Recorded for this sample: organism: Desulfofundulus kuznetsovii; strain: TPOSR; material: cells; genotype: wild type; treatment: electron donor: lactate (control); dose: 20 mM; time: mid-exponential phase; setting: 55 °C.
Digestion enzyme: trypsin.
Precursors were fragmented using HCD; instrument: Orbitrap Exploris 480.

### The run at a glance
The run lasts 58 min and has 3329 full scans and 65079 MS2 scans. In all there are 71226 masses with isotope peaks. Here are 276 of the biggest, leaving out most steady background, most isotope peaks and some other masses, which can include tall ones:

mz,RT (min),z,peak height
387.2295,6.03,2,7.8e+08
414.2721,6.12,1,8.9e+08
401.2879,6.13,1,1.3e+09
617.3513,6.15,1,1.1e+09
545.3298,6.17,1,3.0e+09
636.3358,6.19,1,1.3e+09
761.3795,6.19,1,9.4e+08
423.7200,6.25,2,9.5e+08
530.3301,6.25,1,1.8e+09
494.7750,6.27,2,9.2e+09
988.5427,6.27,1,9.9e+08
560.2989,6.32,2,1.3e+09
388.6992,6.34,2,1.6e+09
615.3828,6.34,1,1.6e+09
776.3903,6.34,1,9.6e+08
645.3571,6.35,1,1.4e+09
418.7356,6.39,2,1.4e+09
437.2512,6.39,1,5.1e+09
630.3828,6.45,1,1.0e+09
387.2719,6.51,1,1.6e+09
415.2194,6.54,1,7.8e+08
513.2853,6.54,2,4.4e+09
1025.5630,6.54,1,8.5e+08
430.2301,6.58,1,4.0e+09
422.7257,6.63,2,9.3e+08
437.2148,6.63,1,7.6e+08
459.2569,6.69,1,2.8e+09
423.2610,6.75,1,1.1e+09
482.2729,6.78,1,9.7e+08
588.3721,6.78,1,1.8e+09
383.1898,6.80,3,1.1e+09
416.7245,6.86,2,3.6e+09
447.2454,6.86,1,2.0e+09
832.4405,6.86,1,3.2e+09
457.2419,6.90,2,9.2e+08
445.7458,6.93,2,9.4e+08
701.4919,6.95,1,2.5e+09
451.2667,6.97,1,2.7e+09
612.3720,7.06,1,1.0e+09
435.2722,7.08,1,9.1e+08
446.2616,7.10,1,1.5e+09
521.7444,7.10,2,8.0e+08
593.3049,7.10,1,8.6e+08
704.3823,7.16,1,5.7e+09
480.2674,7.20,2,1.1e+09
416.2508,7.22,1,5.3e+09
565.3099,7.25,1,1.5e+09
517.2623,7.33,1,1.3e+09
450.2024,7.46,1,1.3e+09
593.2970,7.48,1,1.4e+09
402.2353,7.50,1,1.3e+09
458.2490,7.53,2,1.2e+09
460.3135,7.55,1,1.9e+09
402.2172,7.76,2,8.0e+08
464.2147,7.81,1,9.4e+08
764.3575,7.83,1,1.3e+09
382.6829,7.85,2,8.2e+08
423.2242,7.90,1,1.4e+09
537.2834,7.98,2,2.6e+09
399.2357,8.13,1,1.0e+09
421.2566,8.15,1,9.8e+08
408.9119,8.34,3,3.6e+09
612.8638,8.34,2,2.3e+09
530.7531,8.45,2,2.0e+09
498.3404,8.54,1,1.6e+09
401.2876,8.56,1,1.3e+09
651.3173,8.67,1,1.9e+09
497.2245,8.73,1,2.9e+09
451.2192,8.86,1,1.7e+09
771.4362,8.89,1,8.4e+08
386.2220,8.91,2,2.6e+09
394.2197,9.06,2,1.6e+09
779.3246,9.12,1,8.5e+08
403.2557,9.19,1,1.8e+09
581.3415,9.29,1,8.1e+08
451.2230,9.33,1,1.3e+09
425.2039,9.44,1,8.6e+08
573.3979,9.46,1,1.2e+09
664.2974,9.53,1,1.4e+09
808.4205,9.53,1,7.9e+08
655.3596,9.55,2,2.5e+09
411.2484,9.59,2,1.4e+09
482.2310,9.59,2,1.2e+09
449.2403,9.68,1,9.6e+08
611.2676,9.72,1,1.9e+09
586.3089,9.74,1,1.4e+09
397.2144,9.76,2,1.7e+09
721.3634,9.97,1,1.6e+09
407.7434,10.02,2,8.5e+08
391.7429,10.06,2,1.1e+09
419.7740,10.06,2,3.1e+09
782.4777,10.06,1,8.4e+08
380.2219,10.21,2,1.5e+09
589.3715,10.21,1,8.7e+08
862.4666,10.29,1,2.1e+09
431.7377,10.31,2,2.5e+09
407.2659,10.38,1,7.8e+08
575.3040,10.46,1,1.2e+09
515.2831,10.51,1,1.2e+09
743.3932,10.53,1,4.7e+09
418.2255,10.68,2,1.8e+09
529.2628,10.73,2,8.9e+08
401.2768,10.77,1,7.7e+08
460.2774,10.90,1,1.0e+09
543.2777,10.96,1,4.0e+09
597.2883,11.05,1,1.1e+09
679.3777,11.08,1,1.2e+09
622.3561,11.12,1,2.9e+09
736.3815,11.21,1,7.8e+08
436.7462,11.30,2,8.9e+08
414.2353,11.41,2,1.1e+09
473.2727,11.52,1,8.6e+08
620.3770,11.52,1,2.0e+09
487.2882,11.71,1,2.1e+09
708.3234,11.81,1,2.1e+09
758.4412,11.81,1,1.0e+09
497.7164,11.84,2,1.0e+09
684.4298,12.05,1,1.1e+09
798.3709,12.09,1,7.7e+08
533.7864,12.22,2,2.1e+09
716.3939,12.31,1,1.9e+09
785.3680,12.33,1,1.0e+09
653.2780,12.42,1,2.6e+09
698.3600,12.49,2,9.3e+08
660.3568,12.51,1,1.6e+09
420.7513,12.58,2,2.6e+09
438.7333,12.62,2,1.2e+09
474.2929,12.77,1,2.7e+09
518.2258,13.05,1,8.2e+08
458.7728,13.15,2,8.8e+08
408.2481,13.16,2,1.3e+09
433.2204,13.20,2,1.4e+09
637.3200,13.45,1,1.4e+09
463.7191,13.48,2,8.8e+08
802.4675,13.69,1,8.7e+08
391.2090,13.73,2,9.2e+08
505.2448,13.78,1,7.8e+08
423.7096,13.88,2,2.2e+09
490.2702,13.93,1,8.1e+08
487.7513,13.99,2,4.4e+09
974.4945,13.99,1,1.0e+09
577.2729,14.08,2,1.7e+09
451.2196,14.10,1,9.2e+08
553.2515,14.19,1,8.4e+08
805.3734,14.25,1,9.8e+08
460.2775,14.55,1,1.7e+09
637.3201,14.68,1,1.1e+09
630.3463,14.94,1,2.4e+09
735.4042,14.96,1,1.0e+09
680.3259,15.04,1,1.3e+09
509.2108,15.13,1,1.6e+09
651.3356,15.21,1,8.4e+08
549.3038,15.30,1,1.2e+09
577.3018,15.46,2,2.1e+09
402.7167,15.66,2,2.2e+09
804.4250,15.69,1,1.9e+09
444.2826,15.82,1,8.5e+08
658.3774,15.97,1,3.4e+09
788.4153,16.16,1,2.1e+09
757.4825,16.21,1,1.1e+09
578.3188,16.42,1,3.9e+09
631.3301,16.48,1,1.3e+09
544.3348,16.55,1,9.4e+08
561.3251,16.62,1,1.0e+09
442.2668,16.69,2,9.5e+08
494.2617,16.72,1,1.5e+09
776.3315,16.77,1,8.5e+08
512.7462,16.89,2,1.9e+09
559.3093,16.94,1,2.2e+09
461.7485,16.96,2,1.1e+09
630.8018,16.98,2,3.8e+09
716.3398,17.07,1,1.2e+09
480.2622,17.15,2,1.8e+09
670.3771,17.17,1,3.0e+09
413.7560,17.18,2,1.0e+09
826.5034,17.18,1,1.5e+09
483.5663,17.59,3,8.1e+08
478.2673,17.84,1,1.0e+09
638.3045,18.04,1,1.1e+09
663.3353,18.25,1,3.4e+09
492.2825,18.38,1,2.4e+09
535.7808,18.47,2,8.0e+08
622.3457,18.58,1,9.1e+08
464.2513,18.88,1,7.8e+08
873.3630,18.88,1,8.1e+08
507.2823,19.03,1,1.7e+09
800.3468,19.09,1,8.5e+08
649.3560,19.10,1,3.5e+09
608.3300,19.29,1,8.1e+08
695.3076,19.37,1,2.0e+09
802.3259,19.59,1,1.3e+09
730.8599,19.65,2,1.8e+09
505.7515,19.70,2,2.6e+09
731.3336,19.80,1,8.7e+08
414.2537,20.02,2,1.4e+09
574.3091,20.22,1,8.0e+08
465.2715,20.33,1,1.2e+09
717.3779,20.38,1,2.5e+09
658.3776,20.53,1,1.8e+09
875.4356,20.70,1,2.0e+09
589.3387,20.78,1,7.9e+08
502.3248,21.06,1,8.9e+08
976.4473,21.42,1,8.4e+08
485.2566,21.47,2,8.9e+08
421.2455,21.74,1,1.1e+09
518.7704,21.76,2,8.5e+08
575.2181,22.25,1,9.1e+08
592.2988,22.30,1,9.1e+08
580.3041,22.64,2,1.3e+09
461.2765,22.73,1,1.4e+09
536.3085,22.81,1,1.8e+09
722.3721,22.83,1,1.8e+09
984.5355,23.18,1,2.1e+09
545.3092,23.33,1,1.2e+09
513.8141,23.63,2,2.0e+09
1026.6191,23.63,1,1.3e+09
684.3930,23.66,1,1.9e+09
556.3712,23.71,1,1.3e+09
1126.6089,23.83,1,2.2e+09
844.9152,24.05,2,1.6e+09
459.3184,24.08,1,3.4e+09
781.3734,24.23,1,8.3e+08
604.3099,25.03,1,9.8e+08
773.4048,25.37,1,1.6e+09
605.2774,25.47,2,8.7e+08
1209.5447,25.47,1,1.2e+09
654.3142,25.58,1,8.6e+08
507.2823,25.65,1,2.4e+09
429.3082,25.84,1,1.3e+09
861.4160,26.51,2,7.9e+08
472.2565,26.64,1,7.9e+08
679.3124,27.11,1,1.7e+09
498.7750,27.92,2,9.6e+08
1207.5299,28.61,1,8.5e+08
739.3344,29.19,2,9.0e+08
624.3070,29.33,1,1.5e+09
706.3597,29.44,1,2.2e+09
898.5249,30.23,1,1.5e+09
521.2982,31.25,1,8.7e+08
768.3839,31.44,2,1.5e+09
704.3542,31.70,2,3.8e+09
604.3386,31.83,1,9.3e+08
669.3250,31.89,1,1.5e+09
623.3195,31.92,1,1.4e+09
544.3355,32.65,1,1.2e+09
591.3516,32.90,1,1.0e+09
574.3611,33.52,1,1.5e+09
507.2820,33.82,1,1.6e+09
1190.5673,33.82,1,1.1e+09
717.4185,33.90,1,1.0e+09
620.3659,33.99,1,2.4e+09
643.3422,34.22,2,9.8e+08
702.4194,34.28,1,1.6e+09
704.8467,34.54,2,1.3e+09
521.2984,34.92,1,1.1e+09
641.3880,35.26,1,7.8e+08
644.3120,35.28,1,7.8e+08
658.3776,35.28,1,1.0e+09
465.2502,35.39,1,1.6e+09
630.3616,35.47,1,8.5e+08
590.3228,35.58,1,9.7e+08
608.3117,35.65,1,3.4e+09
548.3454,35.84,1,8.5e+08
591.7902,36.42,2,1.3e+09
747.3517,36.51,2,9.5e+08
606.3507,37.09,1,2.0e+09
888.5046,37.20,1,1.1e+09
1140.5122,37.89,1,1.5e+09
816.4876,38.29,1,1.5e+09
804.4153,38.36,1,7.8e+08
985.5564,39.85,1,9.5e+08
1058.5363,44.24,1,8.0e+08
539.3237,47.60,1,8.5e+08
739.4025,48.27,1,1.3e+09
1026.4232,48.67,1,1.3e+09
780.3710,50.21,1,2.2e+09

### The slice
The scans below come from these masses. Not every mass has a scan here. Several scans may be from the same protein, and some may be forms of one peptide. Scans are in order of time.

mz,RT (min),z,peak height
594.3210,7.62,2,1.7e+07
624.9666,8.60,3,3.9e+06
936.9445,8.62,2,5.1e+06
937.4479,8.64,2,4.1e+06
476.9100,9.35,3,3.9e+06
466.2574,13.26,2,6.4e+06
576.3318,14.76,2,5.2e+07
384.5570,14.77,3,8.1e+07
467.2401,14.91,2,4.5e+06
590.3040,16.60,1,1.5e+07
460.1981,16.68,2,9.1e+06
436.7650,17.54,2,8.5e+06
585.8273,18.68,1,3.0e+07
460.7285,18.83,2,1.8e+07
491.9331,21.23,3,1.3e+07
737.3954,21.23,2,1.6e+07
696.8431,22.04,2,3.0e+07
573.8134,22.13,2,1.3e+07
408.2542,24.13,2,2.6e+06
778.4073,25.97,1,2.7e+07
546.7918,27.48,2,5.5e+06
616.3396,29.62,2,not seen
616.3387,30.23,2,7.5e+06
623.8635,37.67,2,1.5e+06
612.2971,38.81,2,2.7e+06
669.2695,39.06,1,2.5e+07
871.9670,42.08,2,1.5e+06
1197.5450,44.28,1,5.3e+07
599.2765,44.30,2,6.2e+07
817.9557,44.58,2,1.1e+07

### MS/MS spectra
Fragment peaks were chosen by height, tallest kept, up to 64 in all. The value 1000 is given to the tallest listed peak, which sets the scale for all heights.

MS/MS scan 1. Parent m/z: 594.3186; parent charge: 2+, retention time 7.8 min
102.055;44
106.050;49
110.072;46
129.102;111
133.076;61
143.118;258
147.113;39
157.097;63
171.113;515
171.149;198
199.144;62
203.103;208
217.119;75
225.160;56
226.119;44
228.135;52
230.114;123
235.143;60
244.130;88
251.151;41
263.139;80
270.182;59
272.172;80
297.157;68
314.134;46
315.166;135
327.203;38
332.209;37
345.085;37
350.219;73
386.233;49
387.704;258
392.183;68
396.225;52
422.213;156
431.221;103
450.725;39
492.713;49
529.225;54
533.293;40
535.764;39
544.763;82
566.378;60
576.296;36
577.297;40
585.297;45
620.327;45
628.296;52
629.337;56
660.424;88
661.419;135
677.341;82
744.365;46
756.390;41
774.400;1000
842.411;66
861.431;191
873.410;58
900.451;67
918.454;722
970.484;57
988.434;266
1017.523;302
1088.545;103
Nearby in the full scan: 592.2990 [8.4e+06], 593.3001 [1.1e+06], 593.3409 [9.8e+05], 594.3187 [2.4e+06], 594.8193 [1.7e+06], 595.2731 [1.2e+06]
Assigned peaks:
ion	m/z
E immonium	102.055
y1-H2O	129.102
a2	143.118
y1	147.113
VG internal	157.097
b2	171.113
VGS-H2O internal	226.119
AVG internal	228.135
VGS internal	244.130
b3	270.182
AVGS internal	315.166
b4	327.203
y8++	387.704
b5-H2O	396.225
y9-H2O++	422.213
y9++	431.221
y10-H2O++	450.725
PGSGTE internal	529.225
y5	533.293
y6	620.327
y7	677.341
y8-H2O	756.390
y8	774.400
y9	861.431
y10-H2O	900.451
y10	918.454
y11	1017.523
Assignment: VAVGSPGSGTEVK
Match probability: 0.99
Protein: TAXI family TRAP transporter solute-binding subunit (GFC01_12870, A0A6N7IT73, Desulfofundulus thermobenzoicus)

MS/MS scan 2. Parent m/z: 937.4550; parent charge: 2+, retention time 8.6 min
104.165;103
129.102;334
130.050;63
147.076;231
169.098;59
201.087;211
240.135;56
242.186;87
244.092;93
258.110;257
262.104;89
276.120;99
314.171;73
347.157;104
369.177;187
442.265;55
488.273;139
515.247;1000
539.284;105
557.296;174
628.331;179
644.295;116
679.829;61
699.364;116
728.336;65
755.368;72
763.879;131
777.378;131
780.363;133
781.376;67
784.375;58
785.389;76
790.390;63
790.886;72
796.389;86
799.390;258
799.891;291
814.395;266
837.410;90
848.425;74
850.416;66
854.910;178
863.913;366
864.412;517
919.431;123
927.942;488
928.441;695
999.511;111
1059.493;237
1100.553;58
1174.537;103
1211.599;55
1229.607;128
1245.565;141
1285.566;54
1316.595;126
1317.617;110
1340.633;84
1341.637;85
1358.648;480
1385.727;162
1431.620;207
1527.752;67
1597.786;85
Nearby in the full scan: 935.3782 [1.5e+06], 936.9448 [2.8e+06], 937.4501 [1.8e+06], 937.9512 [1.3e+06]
Assigned peaks:
ion	m/z
y1-NH3	130.050
y1	147.076
PA internal	169.098
b2	201.087
PAA internal	240.135
LK internal	242.186
y2-H2O	258.110
y2	276.120
b3	314.171
y3	347.157
EPAA internal	369.177
b4	442.265
y5	515.247
b5-H2O	539.284
b5	557.296
b6	628.331
y6	644.295
b13++	679.829
b7	699.364
b15-NH3++	755.368
b15++	763.879
y15++	780.363
b16-H2O++	790.390
b16-NH3++	790.886
b8-H2O	796.389
b16++	799.390
b16++ isotope	799.891
b8	814.395
b17-H2O++	854.910
b17++	863.913
b17++ isotope	864.412
precursor-H2O++	927.942
precursor-NH3++	928.441
y10	1059.493
b11	1100.553
y11	1174.537
b12-H2O	1211.599
b12	1229.607
y12	1245.565
y13	1316.595
b13-H2O	1340.633
b13-NH3	1341.637
b13	1358.648
y14	1431.620
b16	1597.786
Assignment: EALKDAADSKAEEPAAEQ isolated at M+1
Match probability: 0.90
Protein: Resolvase, N terminal domain (SAMN02745218_00715, A0A1M4VQS4, Desulfofundulus australicus)

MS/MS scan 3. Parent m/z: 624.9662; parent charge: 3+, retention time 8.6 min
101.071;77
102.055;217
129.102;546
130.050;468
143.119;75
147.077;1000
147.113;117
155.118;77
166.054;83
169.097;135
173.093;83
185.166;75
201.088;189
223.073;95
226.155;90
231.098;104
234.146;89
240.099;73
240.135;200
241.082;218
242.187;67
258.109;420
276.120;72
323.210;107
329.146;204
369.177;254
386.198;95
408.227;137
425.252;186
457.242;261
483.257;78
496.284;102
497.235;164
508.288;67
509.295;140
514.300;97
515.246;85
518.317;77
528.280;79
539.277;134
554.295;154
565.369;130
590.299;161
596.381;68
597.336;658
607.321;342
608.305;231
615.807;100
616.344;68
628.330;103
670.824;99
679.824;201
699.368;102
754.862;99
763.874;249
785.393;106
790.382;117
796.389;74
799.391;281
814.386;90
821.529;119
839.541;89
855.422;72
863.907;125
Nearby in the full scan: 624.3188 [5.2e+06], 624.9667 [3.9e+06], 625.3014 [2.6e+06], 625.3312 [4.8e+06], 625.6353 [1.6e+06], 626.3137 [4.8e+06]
Assigned peaks:
ion	m/z
Q immonium	101.071
a1	102.055
y1-NH3	130.050
y1	147.077
PA internal	169.097
a2	173.093
b2	201.088
PAA internal	240.135
LK internal	242.187
y2-H2O	258.109
y2	276.120
y3-H2O	329.146
EPAA internal	369.177
y5-H2O	497.235
y5	515.246
b5-H2O	539.277
b6	628.330
b13-H2O++	670.824
b13++	679.824
b7	699.368
b15-H2O++	754.862
b15++	763.874
b16-H2O++	790.382
b8-H2O	796.389
b16++	799.391
b8	814.386
b17++	863.907
Assignment: EALKDAADSKAEEPAAEQ
Match probability: 0.90
Protein: Resolvase, N terminal domain (SAMN02745218_00715, A0A1M4VQS4, Desulfofundulus australicus)

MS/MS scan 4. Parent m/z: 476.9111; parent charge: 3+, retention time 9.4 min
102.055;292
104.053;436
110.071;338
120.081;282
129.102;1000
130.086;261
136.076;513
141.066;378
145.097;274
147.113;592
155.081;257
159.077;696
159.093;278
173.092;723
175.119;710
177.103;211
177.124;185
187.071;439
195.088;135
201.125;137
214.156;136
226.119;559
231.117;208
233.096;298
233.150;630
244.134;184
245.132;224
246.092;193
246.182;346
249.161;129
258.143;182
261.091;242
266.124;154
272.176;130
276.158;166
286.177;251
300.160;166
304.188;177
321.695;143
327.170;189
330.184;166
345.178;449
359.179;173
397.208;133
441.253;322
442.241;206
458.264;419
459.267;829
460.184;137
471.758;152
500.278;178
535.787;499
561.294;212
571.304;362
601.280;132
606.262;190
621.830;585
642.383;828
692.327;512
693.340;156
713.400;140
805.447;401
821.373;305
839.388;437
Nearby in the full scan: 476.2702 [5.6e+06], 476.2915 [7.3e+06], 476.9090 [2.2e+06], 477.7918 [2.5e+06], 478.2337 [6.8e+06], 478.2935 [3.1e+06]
Assigned peaks:
ion	m/z
E immonium	102.055
H immonium	110.071
y1-H2O	129.102
y1-NH3	130.086
Y immonium	136.076
y1	147.113
a2	159.077
b2	187.071
y2	246.182
AGH internal	266.124
y6++	321.695
PVEA internal	397.208
y8++	471.758
y10++	535.787
y11++	571.304
b7-H2O	606.262
y12++	621.830
y6	642.383
y7	805.447
Assignment: GETAAGHYPVEAVK
Match probability: 0.99
Protein: Pyruvate kinase (SAMN02745219_02798, A0A1M6K6L6, Desulfofundulus thermosubterraneus)

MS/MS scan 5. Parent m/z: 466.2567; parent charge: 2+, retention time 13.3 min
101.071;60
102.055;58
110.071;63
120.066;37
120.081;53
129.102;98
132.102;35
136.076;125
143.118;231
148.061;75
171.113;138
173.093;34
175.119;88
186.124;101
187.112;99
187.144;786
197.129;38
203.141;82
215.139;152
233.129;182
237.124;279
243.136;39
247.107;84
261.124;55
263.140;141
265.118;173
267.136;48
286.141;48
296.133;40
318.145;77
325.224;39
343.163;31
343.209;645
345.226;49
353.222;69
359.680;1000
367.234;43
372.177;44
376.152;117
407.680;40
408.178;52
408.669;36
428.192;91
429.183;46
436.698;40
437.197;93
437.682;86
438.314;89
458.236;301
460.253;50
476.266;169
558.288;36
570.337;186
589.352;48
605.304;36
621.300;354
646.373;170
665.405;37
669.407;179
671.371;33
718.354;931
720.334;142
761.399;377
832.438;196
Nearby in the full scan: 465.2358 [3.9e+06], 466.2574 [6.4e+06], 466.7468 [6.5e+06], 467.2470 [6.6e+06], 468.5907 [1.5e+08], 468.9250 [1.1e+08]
Assigned peaks:
ion	m/z
a2	143.118
b2	171.113
y1	175.119
b3	286.141
b4	343.163
y3	345.226
y4	476.266
y5	589.352
y6	646.373
y7	761.399
y8	832.438
Assignment: VADGIMVAR
Match probability: 0.98
Protein: Pyruvate kinase (SAMN02745219_02798, A0A1M6K6L6, Desulfofundulus thermosubterraneus)

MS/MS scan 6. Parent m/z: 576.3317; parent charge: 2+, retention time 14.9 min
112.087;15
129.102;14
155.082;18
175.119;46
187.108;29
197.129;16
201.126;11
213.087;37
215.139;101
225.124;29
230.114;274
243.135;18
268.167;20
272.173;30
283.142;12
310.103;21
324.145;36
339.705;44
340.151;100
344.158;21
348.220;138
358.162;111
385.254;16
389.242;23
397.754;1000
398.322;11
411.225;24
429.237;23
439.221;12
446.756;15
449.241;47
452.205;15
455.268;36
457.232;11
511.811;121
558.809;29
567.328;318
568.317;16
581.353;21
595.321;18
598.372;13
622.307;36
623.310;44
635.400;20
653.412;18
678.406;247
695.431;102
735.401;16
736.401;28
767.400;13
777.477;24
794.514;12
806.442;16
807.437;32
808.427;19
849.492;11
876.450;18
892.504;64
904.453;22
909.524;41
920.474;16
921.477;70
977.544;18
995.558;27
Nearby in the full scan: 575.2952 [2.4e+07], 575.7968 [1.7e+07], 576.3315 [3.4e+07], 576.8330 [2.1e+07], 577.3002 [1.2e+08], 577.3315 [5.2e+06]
Assigned peaks:
ion	m/z
R-NH3 immonium	112.087
PG internal	155.082
y1	175.119
VP internal	197.129
a2	215.139
b2-H2O	225.124
b2	243.135
y2	272.173
y6-NH3++	339.705
b3-H2O	340.151
y6++	348.220
b3	358.162
y3	385.254
y7-NH3++	389.242
y7++	397.754
a4	429.237
b4-H2O	439.221
y8-NH3++	446.756
y8++	455.268
b4	457.232
y9++	511.811
precursor-H2O++	567.328
y5-NH3	581.353
y5	598.372
y6-NH3	678.406
y6	695.431
b7	767.400
y7-NH3	777.477
y7	794.514
y8-NH3	892.504
y8	909.524
b9	977.544
Assignment: EIDVPGRLPR
Match probability: 0.99
Protein: chorismate mutase (SAMN02745219_02007, A0A1M6HGD6, Desulfofundulus thermosubterraneus)

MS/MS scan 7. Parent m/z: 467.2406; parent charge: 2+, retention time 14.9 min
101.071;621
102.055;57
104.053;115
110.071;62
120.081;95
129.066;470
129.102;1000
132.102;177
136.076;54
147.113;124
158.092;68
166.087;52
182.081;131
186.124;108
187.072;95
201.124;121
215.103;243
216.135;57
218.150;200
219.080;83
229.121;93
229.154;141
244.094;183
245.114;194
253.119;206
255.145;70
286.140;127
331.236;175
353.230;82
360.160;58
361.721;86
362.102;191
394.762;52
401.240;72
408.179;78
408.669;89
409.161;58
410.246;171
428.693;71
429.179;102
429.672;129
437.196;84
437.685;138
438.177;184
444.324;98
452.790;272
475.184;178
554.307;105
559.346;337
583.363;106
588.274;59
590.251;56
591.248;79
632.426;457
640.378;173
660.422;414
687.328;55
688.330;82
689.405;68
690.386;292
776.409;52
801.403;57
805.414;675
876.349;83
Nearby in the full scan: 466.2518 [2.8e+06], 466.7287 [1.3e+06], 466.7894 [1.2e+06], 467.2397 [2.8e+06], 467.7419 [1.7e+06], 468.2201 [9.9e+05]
Assigned peaks:
ion	m/z
a2	101.071
M immonium	104.053
b2	129.066
y1-H2O	129.102
y1	147.113
y2-NH3	201.124
y2	218.150
b3	244.094
y3	331.236
MDI internal	360.160
DMD internal	362.102
DMDI internal	475.184
y5	559.346
y6	690.386
y7	805.414
Assignment: GADMDIIAK
Match probability: 0.95
Protein: Pyruvate kinase (SAMN02745219_02798, A0A1M6K6L6, Desulfofundulus thermosubterraneus)

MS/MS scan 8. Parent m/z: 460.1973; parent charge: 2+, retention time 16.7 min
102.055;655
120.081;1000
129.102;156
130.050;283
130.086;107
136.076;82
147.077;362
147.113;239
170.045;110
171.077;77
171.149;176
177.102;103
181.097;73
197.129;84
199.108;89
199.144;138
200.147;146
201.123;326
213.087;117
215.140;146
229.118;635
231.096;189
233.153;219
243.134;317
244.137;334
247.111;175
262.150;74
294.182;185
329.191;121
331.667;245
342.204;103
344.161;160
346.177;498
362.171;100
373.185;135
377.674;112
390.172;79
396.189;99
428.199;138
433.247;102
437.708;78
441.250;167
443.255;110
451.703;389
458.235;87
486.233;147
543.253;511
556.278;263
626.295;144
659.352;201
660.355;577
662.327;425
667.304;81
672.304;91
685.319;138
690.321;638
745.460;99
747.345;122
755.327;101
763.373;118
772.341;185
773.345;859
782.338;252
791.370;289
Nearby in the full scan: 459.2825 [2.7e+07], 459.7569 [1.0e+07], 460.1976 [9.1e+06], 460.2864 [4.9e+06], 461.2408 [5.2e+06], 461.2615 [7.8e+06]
Assigned peaks:
ion	m/z
E immonium	102.055
F immonium	120.081
y1-H2O	129.102
y1-NH3	130.086
y1	147.113
b2-CH4SO	171.077
y2	294.182
y6-H2O++	377.674
precursor-CH4SO++	428.199
y3	441.250
y4	556.278
y5-H2O	667.304
y5	685.319
y6-NH3	755.327
Assignment: M[Oxidation]SEDFFK
Match probability: 0.98
Protein: protein acetyllysine N-acetyltransferase (SAMN02745218_01508, A0A1M4Z2Y2, Desulfofundulus australicus)

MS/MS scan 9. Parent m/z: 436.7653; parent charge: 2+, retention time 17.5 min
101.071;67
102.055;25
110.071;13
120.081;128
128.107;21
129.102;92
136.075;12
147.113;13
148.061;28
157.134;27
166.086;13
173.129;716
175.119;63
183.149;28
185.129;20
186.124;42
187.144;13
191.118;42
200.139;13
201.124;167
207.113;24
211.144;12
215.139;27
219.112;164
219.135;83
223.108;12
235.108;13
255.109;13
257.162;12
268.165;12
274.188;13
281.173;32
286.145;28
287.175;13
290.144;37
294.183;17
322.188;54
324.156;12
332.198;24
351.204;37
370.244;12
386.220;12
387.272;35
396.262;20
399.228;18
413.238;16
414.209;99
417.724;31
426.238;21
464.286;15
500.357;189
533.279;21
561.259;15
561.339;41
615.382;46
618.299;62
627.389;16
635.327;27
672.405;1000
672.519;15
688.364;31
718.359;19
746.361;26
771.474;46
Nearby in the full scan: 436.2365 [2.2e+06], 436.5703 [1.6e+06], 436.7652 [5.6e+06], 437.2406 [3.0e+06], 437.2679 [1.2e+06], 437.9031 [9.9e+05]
Assigned peaks:
ion	m/z
a2	173.129
y1	175.119
b2	201.124
y2-NH3	257.162
y2	274.188
y3-NH3	370.244
y3	387.272
GDIL internal	399.228
y4	500.357
y5	615.382
y6	672.405
y7	771.474
Assignment: TVGDILVR
Match probability: 0.99
Protein: Pyruvate kinase (SAMN02745219_02798, A0A1M6K6L6, Desulfofundulus thermosubterraneus)

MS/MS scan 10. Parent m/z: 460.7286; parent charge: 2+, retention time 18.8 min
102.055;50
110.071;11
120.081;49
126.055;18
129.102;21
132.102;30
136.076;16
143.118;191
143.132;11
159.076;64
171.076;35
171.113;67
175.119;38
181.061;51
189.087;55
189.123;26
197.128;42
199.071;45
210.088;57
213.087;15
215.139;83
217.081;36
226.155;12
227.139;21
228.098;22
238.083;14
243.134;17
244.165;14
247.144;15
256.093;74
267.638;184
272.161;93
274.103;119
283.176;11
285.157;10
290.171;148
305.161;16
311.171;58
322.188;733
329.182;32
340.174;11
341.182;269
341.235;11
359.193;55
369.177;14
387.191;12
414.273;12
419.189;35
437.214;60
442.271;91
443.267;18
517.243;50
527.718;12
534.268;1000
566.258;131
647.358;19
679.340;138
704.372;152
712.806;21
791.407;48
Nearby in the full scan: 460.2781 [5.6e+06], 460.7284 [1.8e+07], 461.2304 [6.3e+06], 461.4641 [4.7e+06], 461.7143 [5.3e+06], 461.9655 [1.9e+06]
Assigned peaks:
ion	m/z
a1	102.055
F immonium	120.081
GI-CO internal	143.118
GI internal	171.113
y1	175.119
a2	189.087
b2-H2O	199.071
PD internal	213.087
b2	217.081
b3-H2O	256.093
y4++	267.638
b3	274.103
y2-NH3	305.161
y2	322.188
a4	359.193
b4-H2O	369.177
b4	387.191
y3	437.214
y4-NH3	517.243
y4	534.268
y5	647.358
y6	704.372
y7	791.407
Assignment: ESGIPDFR
Match probability: 0.99
Protein: protein acetyllysine N-acetyltransferase (SAMN02745218_01508, A0A1M4Z2Y2, Desulfofundulus australicus)

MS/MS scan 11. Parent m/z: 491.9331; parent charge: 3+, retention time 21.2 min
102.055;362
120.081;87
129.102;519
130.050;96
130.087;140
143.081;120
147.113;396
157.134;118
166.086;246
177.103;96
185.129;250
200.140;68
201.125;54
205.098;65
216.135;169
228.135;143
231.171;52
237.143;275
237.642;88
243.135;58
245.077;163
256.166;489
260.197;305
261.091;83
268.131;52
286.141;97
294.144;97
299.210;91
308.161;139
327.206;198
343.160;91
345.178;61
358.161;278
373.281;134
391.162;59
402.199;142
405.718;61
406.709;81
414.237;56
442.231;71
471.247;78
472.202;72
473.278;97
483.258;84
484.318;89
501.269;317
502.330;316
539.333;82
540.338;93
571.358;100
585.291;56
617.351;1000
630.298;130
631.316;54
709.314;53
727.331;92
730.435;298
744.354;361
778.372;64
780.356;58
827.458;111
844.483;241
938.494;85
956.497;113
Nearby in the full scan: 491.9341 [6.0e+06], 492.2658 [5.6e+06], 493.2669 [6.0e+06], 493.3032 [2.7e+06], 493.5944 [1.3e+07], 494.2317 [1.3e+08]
Assigned peaks:
ion	m/z
E immonium	102.055
y1-H2O	129.102
y1-NH3	130.087
y1	147.113
NL-CO internal	200.140
b2	216.135
NL internal	228.135
EI internal	243.135
DE internal	245.077
y2	260.197
EGV-H2O internal	268.131
EGV internal	286.141
VEN internal	343.160
b3	345.178
LDE internal	358.161
y3	373.281
b4	402.199
KEGV internal	414.237
LDEI internal	471.247
ENLD internal	472.202
b5-H2O	483.258
y4-H2O	484.318
b5	501.269
y5	617.351
b7-NH3	727.331
y6	730.435
b7	744.354
y7-NH3	827.458
y7	844.483
y8-NH3	956.497
Assignment: SKEGVENLDEIIK
Match probability: 0.99
Protein: Pyruvate kinase (SAMN02745219_02798, A0A1M6K6L6, Desulfofundulus thermosubterraneus)

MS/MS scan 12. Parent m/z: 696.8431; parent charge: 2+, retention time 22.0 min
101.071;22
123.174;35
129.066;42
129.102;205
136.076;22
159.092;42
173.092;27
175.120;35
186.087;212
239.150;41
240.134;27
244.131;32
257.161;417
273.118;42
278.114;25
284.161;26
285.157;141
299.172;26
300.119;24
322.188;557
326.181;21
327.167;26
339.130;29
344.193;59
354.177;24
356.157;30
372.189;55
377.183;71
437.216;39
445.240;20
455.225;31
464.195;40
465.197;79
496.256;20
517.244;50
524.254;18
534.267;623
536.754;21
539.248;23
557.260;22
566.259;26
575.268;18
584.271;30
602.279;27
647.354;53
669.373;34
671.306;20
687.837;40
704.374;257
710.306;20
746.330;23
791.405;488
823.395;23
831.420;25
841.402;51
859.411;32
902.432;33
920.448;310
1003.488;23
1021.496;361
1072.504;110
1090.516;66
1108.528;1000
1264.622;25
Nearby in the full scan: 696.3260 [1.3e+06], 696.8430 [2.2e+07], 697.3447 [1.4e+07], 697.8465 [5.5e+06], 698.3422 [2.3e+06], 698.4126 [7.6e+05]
Compared with scan 10, this peptide measures about 472.23 Da heavier. Shared peaks include that scan's y1, y2, y3, y4, y5, y6 and y7. Shifted by that mass: that scan's b3 to 746.330 (b9 here), b4 to 859.411 (b10 here).
Assigned peaks:
ion	m/z
a2	101.071
b2	129.066
y1	175.120
b3	186.087
GVS internal	244.131
a4	257.161
b4	285.157
y2	322.188
a5	344.193
b5-H2O	354.177
b5	372.189
y3	437.216
b6-H2O	455.225
y4-NH3	517.244
y4	534.267
b7-H2O	584.271
b7	602.279
y5	647.354
b8-H2O	671.306
precursor-H2O++	687.837
y6	704.374
b9	746.330
y7	791.405
a10	831.420
b10-H2O	841.402
b10	859.411
y8-H2O	902.432
y8	920.448
y9-H2O	1003.488
y9	1021.496
y10-H2O	1090.516
y10	1108.528
y12	1264.622
Assignment: GAGVSTESGIPDFR
Match probability: 0.99
Protein: protein acetyllysine N-acetyltransferase (SAMN02745218_01508, A0A1M4Z2Y2, Desulfofundulus australicus)

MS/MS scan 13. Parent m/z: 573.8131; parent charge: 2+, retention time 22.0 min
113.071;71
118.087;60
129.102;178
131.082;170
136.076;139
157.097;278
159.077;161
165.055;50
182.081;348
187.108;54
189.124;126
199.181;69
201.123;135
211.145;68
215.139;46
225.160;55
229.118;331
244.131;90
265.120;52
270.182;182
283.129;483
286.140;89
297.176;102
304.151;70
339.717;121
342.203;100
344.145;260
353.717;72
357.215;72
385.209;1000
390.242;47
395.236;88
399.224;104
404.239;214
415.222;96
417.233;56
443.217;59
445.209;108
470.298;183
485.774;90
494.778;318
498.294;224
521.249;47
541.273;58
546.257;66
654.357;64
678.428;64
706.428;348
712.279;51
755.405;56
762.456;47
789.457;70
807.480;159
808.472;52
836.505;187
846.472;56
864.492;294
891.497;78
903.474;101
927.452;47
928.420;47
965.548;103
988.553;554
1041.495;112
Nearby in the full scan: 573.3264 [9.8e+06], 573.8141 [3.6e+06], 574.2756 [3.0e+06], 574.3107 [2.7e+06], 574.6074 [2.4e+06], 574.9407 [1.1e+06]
Assigned peaks:
ion	m/z
a2	131.082
Y immonium	136.076
b2	159.077
y1	182.081
y2-H2O	265.120
y2	283.129
y8-H2O++	485.774
y8++	494.778
b5	541.273
b6	654.357
PERLPI internal	706.428
y6	762.456
a8	836.505
b8	864.492
y7	891.497
b9	965.548
y8	988.553
Assignment: GTPERLPITY
Match probability: 0.99
Protein: Pyruvate kinase (SAMN02745219_02798, A0A1M6K6L6, Desulfofundulus thermosubterraneus)

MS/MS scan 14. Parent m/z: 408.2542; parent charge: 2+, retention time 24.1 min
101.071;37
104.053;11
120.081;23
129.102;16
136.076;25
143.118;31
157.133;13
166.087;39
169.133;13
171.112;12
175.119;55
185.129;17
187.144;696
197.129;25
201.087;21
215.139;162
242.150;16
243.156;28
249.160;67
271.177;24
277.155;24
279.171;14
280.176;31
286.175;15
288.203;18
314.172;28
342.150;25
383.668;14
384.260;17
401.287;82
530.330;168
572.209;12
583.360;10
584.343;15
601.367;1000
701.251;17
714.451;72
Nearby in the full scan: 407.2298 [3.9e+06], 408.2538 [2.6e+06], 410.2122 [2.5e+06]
Assigned peaks:
ion	m/z
IA-CO internal	157.133
y1	175.119
IA internal	185.129
a2	187.144
b2-H2O	197.129
AE internal	201.087
b2	215.139
y2-NH3	271.177
b3	286.175
y2	288.203
IAE internal	314.172
y3-NH3	384.260
y3	401.287
y4	530.330
y5-H2O	583.360
y5-NH3	584.343
y5	601.367
y6	714.451
Assignment: TIAEIIR
Match probability: 0.85
Could also be: TLAELLR [0.10]
The I/L forms fit the peaks equally well.
Protein: protein acetyllysine N-acetyltransferase (SAMN02745218_01508, A0A1M4Z2Y2, Desulfofundulus australicus)

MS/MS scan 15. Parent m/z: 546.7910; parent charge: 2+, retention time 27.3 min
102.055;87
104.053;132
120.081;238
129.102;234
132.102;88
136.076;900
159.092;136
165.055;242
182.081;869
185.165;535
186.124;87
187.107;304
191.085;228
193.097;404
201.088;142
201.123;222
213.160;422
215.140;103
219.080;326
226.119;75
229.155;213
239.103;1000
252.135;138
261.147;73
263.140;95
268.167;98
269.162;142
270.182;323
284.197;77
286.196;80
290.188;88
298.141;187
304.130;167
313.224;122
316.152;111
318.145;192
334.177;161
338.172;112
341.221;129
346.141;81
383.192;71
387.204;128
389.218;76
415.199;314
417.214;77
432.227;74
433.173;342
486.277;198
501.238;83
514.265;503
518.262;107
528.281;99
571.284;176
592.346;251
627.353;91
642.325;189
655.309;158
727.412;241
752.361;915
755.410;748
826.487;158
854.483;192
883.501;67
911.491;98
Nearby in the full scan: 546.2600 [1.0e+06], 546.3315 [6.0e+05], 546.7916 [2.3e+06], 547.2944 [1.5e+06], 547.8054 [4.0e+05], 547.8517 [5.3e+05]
Assigned peaks:
ion	m/z
Y immonium	136.076
y1	182.081
a2	185.165
b2	213.160
GAP internal	226.119
y2	239.103
PPG internal	252.135
YV internal	263.140
b3	270.182
a4	313.224
PGY internal	318.145
y3	338.172
b4	341.221
PPGY internal	415.199
PGYV internal	417.214
y4	501.238
PPGYV internal	514.265
PPGYVG internal	571.284
b7	592.346
y6	655.309
a8	727.412
y7	752.361
b8	755.410
a9	826.487
b9	854.483
a10	883.501
b10	911.491
Assignment: LVGAPPGYVGY
Match probability: 0.99
Protein: Clp protease ClpC (C3Y92_06035, A0A4P6HI48, Solidesulfovibrio carbinolicus)

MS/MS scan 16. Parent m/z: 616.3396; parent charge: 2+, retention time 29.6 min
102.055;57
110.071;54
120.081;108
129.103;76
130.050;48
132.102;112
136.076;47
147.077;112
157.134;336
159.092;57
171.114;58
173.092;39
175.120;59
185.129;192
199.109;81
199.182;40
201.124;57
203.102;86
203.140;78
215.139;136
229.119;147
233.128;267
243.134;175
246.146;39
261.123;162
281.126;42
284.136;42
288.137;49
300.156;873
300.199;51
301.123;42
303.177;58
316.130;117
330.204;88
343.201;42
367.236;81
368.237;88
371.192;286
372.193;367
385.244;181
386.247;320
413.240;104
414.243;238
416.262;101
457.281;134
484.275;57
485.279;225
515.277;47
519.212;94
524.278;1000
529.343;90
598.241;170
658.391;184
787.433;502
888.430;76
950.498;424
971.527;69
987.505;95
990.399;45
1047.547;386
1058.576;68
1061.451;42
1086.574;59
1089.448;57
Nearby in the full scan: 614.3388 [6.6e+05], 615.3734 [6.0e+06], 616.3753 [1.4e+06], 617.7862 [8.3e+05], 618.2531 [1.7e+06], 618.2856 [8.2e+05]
Assigned peaks:
ion	m/z
E immonium	102.055
Y immonium	136.076
a2	157.134
y1	175.120
b2	185.129
y2	303.177
y3	416.262
EILQ internal	484.275
y8-H2O++	515.277
PYEE internal	519.212
y8++	524.278
y4	529.343
y5	658.391
y6	787.433
y7	950.498
y8	1047.547
Assignment: ALPYEEILQR
Match probability: 0.99
Protein: Pyruvate kinase (SAMN02745219_02798, A0A1M6K6L6, Desulfofundulus thermosubterraneus)

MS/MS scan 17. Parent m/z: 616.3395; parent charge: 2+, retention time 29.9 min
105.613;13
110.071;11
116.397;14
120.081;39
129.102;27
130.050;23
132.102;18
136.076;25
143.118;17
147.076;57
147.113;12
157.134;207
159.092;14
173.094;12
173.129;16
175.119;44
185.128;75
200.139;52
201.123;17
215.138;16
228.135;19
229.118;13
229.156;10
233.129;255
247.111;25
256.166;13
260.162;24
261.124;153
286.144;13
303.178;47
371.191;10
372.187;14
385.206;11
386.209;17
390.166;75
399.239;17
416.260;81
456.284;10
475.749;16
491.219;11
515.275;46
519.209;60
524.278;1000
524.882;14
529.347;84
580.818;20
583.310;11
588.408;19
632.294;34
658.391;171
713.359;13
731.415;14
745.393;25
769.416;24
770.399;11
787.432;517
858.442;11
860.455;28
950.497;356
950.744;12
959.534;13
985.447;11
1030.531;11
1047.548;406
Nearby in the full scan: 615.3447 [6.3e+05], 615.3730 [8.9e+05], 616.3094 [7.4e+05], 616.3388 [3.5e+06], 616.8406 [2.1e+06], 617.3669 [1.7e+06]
Same precursor as scan 16 and at about the same time. Shared peaks include scan 16's y2, y3, y4, y5, y6, y7, y8 and y8++.
Assigned peaks:
ion	m/z
Y immonium	136.076
a2	157.134
y1	175.119
b2	185.128
PY-CO internal	233.129
PY internal	261.124
y2	303.178
PYE internal	390.166
y3-NH3	399.239
y3	416.260
y7++	475.749
y8-H2O++	515.275
PYEE internal	519.209
y8++	524.278
y4	529.347
y9++	580.818
PYEEI internal	632.294
y5	658.391
y6-H2O	769.416
y6-NH3	770.399
y6	787.432
y7	950.497
y8-NH3	1030.531
y8	1047.548
Assignment: ALPYEEILQR
Match probability: 0.99
Protein: Pyruvate kinase (SAMN02745219_02798, A0A1M6K6L6, Desulfofundulus thermosubterraneus)

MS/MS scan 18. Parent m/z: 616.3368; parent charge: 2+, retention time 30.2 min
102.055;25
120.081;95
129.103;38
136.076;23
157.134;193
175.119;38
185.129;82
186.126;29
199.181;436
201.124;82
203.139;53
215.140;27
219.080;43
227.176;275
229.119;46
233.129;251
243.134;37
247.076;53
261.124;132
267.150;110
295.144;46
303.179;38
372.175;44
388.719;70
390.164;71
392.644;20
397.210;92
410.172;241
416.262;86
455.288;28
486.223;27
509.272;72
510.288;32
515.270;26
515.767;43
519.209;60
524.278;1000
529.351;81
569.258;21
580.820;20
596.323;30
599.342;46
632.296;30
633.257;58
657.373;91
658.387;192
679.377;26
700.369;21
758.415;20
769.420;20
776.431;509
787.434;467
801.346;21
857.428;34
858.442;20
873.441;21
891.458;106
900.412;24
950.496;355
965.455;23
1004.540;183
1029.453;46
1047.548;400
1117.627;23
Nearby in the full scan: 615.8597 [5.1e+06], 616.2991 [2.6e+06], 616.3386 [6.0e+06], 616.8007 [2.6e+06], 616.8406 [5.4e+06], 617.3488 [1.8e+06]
The same precursor as scan 17 and at about the same time. Shared peaks include scan 17's y3, y4, y5, y6, y7, y8, y8++ and y9++.
Assigned peaks:
ion	m/z
E immonium	102.055
Y immonium	136.076
a2	157.134
y1	175.119
b2	185.129
IL-CO internal	199.181
EI-CO internal	215.140
IL internal	227.176
PY-CO internal	233.129
EI internal	243.134
PY internal	261.124
y2	303.179
EEI internal	372.175
PYE internal	390.164
y3	416.262
y8-H2O++	515.270
y8-NH3++	515.767
PYEE internal	519.209
y8++	524.278
y4	529.351
y9++	580.820
PYEEI internal	632.296
y5	658.387
y6-H2O	769.420
y6	787.434
y7	950.496
y8	1047.548
Assignment: ALPYEEILQR
Match probability: 0.99
Protein: Pyruvate kinase (SAMN02745219_02798, A0A1M6K6L6, Desulfofundulus thermosubterraneus)

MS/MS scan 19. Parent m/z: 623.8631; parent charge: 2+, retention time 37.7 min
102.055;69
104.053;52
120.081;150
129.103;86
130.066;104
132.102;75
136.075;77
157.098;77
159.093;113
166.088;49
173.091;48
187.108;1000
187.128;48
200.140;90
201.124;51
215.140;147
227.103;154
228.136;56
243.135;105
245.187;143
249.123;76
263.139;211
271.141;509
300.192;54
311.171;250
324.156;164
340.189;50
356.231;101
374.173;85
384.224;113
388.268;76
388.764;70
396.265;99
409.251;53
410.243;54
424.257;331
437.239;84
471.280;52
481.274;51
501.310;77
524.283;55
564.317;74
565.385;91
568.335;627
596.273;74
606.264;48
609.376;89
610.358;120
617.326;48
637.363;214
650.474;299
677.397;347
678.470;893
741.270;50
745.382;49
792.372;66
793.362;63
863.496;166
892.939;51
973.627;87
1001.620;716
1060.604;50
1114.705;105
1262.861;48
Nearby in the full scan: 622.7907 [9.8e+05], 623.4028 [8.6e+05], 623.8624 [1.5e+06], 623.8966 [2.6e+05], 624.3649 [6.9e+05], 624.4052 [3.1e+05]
Assigned peaks:
ion	m/z
a2	129.103
b2	157.098
y2	187.108
b3	271.141
y3	300.192
PVN internal	311.171
a4	356.231
b4	384.224
VPVN internal	410.243
VNLP internal	424.257
b5	481.274
PGVPVN internal	564.317
a7	609.376
y6	610.358
b7	637.363
y9	863.496
b11	1060.604
Assignment: GVNLPGVPVNLPA
Match probability: 0.99
Protein: Pyruvate kinase (SAMN02745219_02798, A0A1M6K6L6, Desulfofundulus thermosubterraneus)

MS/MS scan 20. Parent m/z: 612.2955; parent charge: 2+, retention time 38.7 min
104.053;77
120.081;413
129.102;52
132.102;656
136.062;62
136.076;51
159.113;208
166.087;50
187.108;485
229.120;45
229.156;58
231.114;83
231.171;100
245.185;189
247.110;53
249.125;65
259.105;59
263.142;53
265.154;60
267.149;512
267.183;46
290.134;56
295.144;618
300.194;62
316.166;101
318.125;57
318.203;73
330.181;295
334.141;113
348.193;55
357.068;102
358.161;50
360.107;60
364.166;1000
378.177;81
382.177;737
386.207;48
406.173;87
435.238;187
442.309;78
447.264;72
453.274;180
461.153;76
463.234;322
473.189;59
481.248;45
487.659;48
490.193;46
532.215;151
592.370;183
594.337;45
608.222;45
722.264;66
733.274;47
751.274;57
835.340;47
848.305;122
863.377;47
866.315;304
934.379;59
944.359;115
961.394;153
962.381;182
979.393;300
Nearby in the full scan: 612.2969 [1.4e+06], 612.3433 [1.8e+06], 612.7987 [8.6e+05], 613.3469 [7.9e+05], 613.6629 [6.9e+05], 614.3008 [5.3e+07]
Assigned peaks: -
Assignment: not identified

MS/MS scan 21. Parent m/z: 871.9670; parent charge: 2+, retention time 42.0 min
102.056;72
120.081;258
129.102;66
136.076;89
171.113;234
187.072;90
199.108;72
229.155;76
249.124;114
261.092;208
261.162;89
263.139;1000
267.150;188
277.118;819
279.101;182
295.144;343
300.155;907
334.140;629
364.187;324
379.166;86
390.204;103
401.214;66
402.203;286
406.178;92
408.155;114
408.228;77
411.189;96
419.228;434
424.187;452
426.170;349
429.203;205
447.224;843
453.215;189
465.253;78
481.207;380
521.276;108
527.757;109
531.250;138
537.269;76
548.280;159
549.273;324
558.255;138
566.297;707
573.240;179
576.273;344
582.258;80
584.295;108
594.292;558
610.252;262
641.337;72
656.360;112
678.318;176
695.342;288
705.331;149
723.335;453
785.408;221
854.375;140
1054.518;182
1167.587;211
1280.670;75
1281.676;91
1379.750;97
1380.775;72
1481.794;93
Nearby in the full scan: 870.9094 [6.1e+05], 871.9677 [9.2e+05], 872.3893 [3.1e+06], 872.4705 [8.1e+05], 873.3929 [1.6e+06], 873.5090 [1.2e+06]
Assigned peaks:
ion	m/z
E immonium	102.056
F immonium	120.081
b2	187.072
y2	263.139
b3	300.155
y3	364.187
b4-H2O	411.189
b4	429.203
b10++	527.757
b11++	584.295
b6	656.360
b7	785.408
b10	1054.518
b11	1167.587
b12	1280.670
b12 isotope	1281.676
b13	1379.750
Assignment: DALEKVEPGDILVTPF
Match probability: 0.99
Protein: Pyruvate kinase (SAMN02745219_02798, A0A1M6K6L6, Desulfofundulus thermosubterraneus)

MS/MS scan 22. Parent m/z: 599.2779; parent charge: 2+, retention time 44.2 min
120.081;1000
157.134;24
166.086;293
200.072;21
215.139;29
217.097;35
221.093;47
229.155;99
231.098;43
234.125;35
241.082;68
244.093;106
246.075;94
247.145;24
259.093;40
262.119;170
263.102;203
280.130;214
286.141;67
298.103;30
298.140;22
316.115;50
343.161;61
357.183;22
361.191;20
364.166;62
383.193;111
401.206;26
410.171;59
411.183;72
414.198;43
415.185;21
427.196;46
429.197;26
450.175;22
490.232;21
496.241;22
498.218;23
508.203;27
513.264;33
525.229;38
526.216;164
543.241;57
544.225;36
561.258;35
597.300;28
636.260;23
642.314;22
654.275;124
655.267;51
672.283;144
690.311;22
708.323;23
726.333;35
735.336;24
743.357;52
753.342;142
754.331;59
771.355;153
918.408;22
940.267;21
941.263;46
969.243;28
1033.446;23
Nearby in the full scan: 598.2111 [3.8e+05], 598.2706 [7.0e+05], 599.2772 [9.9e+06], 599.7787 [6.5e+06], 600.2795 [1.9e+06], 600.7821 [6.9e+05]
Assigned peaks:
ion	m/z
F immonium	120.081
y1	166.086
EE-CO internal	231.098
EE-H2O internal	241.082
DQ internal	244.093
VF internal	247.145
EE internal	259.093
y2-H2O	262.119
y2-NH3	263.102
y2	280.130
b3-H2O	298.103
b3	316.115
DQV internal	343.161
a4	401.206
y3-NH3	410.171
b4-H2O	411.183
y3	427.196
b4	429.197
DQVF internal	490.232
b5-H2O	526.216
b5	544.225
b6-H2O	654.275
b6	672.283
a7	743.357
b7-H2O	753.342
b7-NH3	754.331
b7	771.355
Assignment: GEELDQVFNF
Match probability: 0.98
Protein: Aldehyde ferredoxin oxidoreductase (GFC01_00320, A0A6N7IN37, Desulfofundulus thermobenzoicus)

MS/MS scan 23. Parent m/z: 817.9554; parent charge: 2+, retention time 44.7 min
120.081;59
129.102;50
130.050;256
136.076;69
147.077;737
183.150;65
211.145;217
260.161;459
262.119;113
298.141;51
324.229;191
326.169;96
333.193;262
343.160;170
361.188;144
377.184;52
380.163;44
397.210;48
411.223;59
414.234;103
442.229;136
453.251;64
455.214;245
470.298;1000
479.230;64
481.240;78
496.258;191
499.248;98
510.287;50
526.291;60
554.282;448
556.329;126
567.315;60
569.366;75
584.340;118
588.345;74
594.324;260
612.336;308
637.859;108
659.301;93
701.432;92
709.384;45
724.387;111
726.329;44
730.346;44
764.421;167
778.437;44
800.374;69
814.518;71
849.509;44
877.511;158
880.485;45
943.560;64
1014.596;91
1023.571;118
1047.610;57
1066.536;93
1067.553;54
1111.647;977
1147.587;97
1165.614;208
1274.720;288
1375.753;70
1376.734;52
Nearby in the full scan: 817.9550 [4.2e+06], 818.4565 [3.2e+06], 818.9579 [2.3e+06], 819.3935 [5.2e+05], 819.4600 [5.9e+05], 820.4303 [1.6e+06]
Assigned peaks:
ion	m/z
y1-NH3	130.050
y1	147.077
LP-CO internal	183.150
LP internal	211.145
y2	260.161
PLI internal	324.229
PVE internal	326.169
b4	343.160
a5	414.234
b5	442.229
PVEE internal	455.214
y4	470.298
b6-H2O	481.240
b6	499.248
PVEEV internal	554.282
y5	569.366
a7	584.340
b7-H2O	594.324
b7	612.336
b8	709.384
y9	1023.571
b11	1066.536
b12	1165.614
b14	1375.753
Assignment: GDLGVGLPVEEVPLIQ
Match probability: 0.99
Protein: Pyruvate kinase (SAMN02745219_02798, A0A1M6K6L6, Desulfofundulus thermosubterraneus)

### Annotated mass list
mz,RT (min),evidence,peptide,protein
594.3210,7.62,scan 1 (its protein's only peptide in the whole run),VAVGSPGSGTEVK,TAXI family TRAP transporter solute-binding subunit (A0A6N7IT73) (rests on one peptide)
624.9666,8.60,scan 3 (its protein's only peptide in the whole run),EALKDAADSKAEEPAAEQ,"Resolvase, N terminal domain (A0A1M4VQS4) (rests on one peptide)"
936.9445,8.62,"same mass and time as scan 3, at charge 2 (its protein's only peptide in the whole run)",EALKDAADSKAEEPAAEQ,"Resolvase, N terminal domain (A0A1M4VQS4) (rests on one peptide)"
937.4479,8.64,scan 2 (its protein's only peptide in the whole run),EALKDAADSKAEEPAAEQ isolated at M+1,"Resolvase, N terminal domain (A0A1M4VQS4) (rests on one peptide)"
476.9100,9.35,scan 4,GETAAGHYPVEAVK,Pyruvate kinase (A0A1M6K6L6)
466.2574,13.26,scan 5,VADGIMVAR,Pyruvate kinase (A0A1M6K6L6)
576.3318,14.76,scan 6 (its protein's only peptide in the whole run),EIDVPGRLPR,chorismate mutase (A0A1M6HGD6) (rests on one peptide)
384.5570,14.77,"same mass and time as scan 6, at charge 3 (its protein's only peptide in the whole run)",EIDVPGRLPR,chorismate mutase (A0A1M6HGD6) (rests on one peptide)
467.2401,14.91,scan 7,GADMDIIAK,Pyruvate kinase (A0A1M6K6L6)
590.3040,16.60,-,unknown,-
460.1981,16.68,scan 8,M[Oxidation]SEDFFK,protein acetyllysine N-acetyltransferase (A0A1M4Z2Y2)
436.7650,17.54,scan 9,TVGDILVR,Pyruvate kinase (A0A1M6K6L6)
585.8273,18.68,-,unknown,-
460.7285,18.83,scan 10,ESGIPDFR,protein acetyllysine N-acetyltransferase (A0A1M4Z2Y2)
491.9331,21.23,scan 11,SKEGVENLDEIIK,Pyruvate kinase (A0A1M6K6L6)
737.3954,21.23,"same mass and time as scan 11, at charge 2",SKEGVENLDEIIK,Pyruvate kinase (A0A1M6K6L6)
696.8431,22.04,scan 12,GAGVSTESGIPDFR,protein acetyllysine N-acetyltransferase (A0A1M4Z2Y2)
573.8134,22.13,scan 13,GTPERLPITY,Pyruvate kinase (A0A1M6K6L6)
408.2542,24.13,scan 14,TIAEIIR,protein acetyllysine N-acetyltransferase (A0A1M4Z2Y2)
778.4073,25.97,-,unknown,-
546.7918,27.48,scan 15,LVGAPPGYVGY,Clp protease ClpC (A0A4P6HI48)
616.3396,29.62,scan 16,ALPYEEILQR,Pyruvate kinase (A0A1M6K6L6)
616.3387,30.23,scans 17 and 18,ALPYEEILQR,Pyruvate kinase (A0A1M6K6L6)
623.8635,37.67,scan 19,GVNLPGVPVNLPA,Pyruvate kinase (A0A1M6K6L6)
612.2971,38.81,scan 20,unknown,-
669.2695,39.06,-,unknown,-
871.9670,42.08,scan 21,DALEKVEPGDILVTPF,Pyruvate kinase (A0A1M6K6L6)
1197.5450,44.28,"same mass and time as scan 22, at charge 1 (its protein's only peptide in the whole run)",GEELDQVFNF,Aldehyde ferredoxin oxidoreductase (A0A6N7IN37) (rests on one peptide)
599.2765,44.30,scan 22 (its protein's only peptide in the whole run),GEELDQVFNF,Aldehyde ferredoxin oxidoreductase (A0A6N7IN37) (rests on one peptide)
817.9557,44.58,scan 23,GDLGVGLPVEEVPLIQ,Pyruvate kinase (A0A1M6K6L6)

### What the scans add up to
- Scans 4, 5, 7, 9, 11, 13, 16, 17, 18, 19, 21 and 23: 10 peptides of Pyruvate kinase (SAMN02745219_02798, A0A1M6K6L6, Desulfofundulus thermosubterraneus). These scans cover residues 99-108, 155-167, 209-217, 220-257, 310-323, 335-344, 469-476 and 497-512 of its 583 residues.
- Scans 8, 10, 12 and 14: 4 peptides of protein acetyllysine N-acetyltransferase (SAMN02745218_01508, A0A1M4Z2Y2, Desulfofundulus australicus). These scans cover residues 9-15, 25-38 and 173-179 of its 251 residues.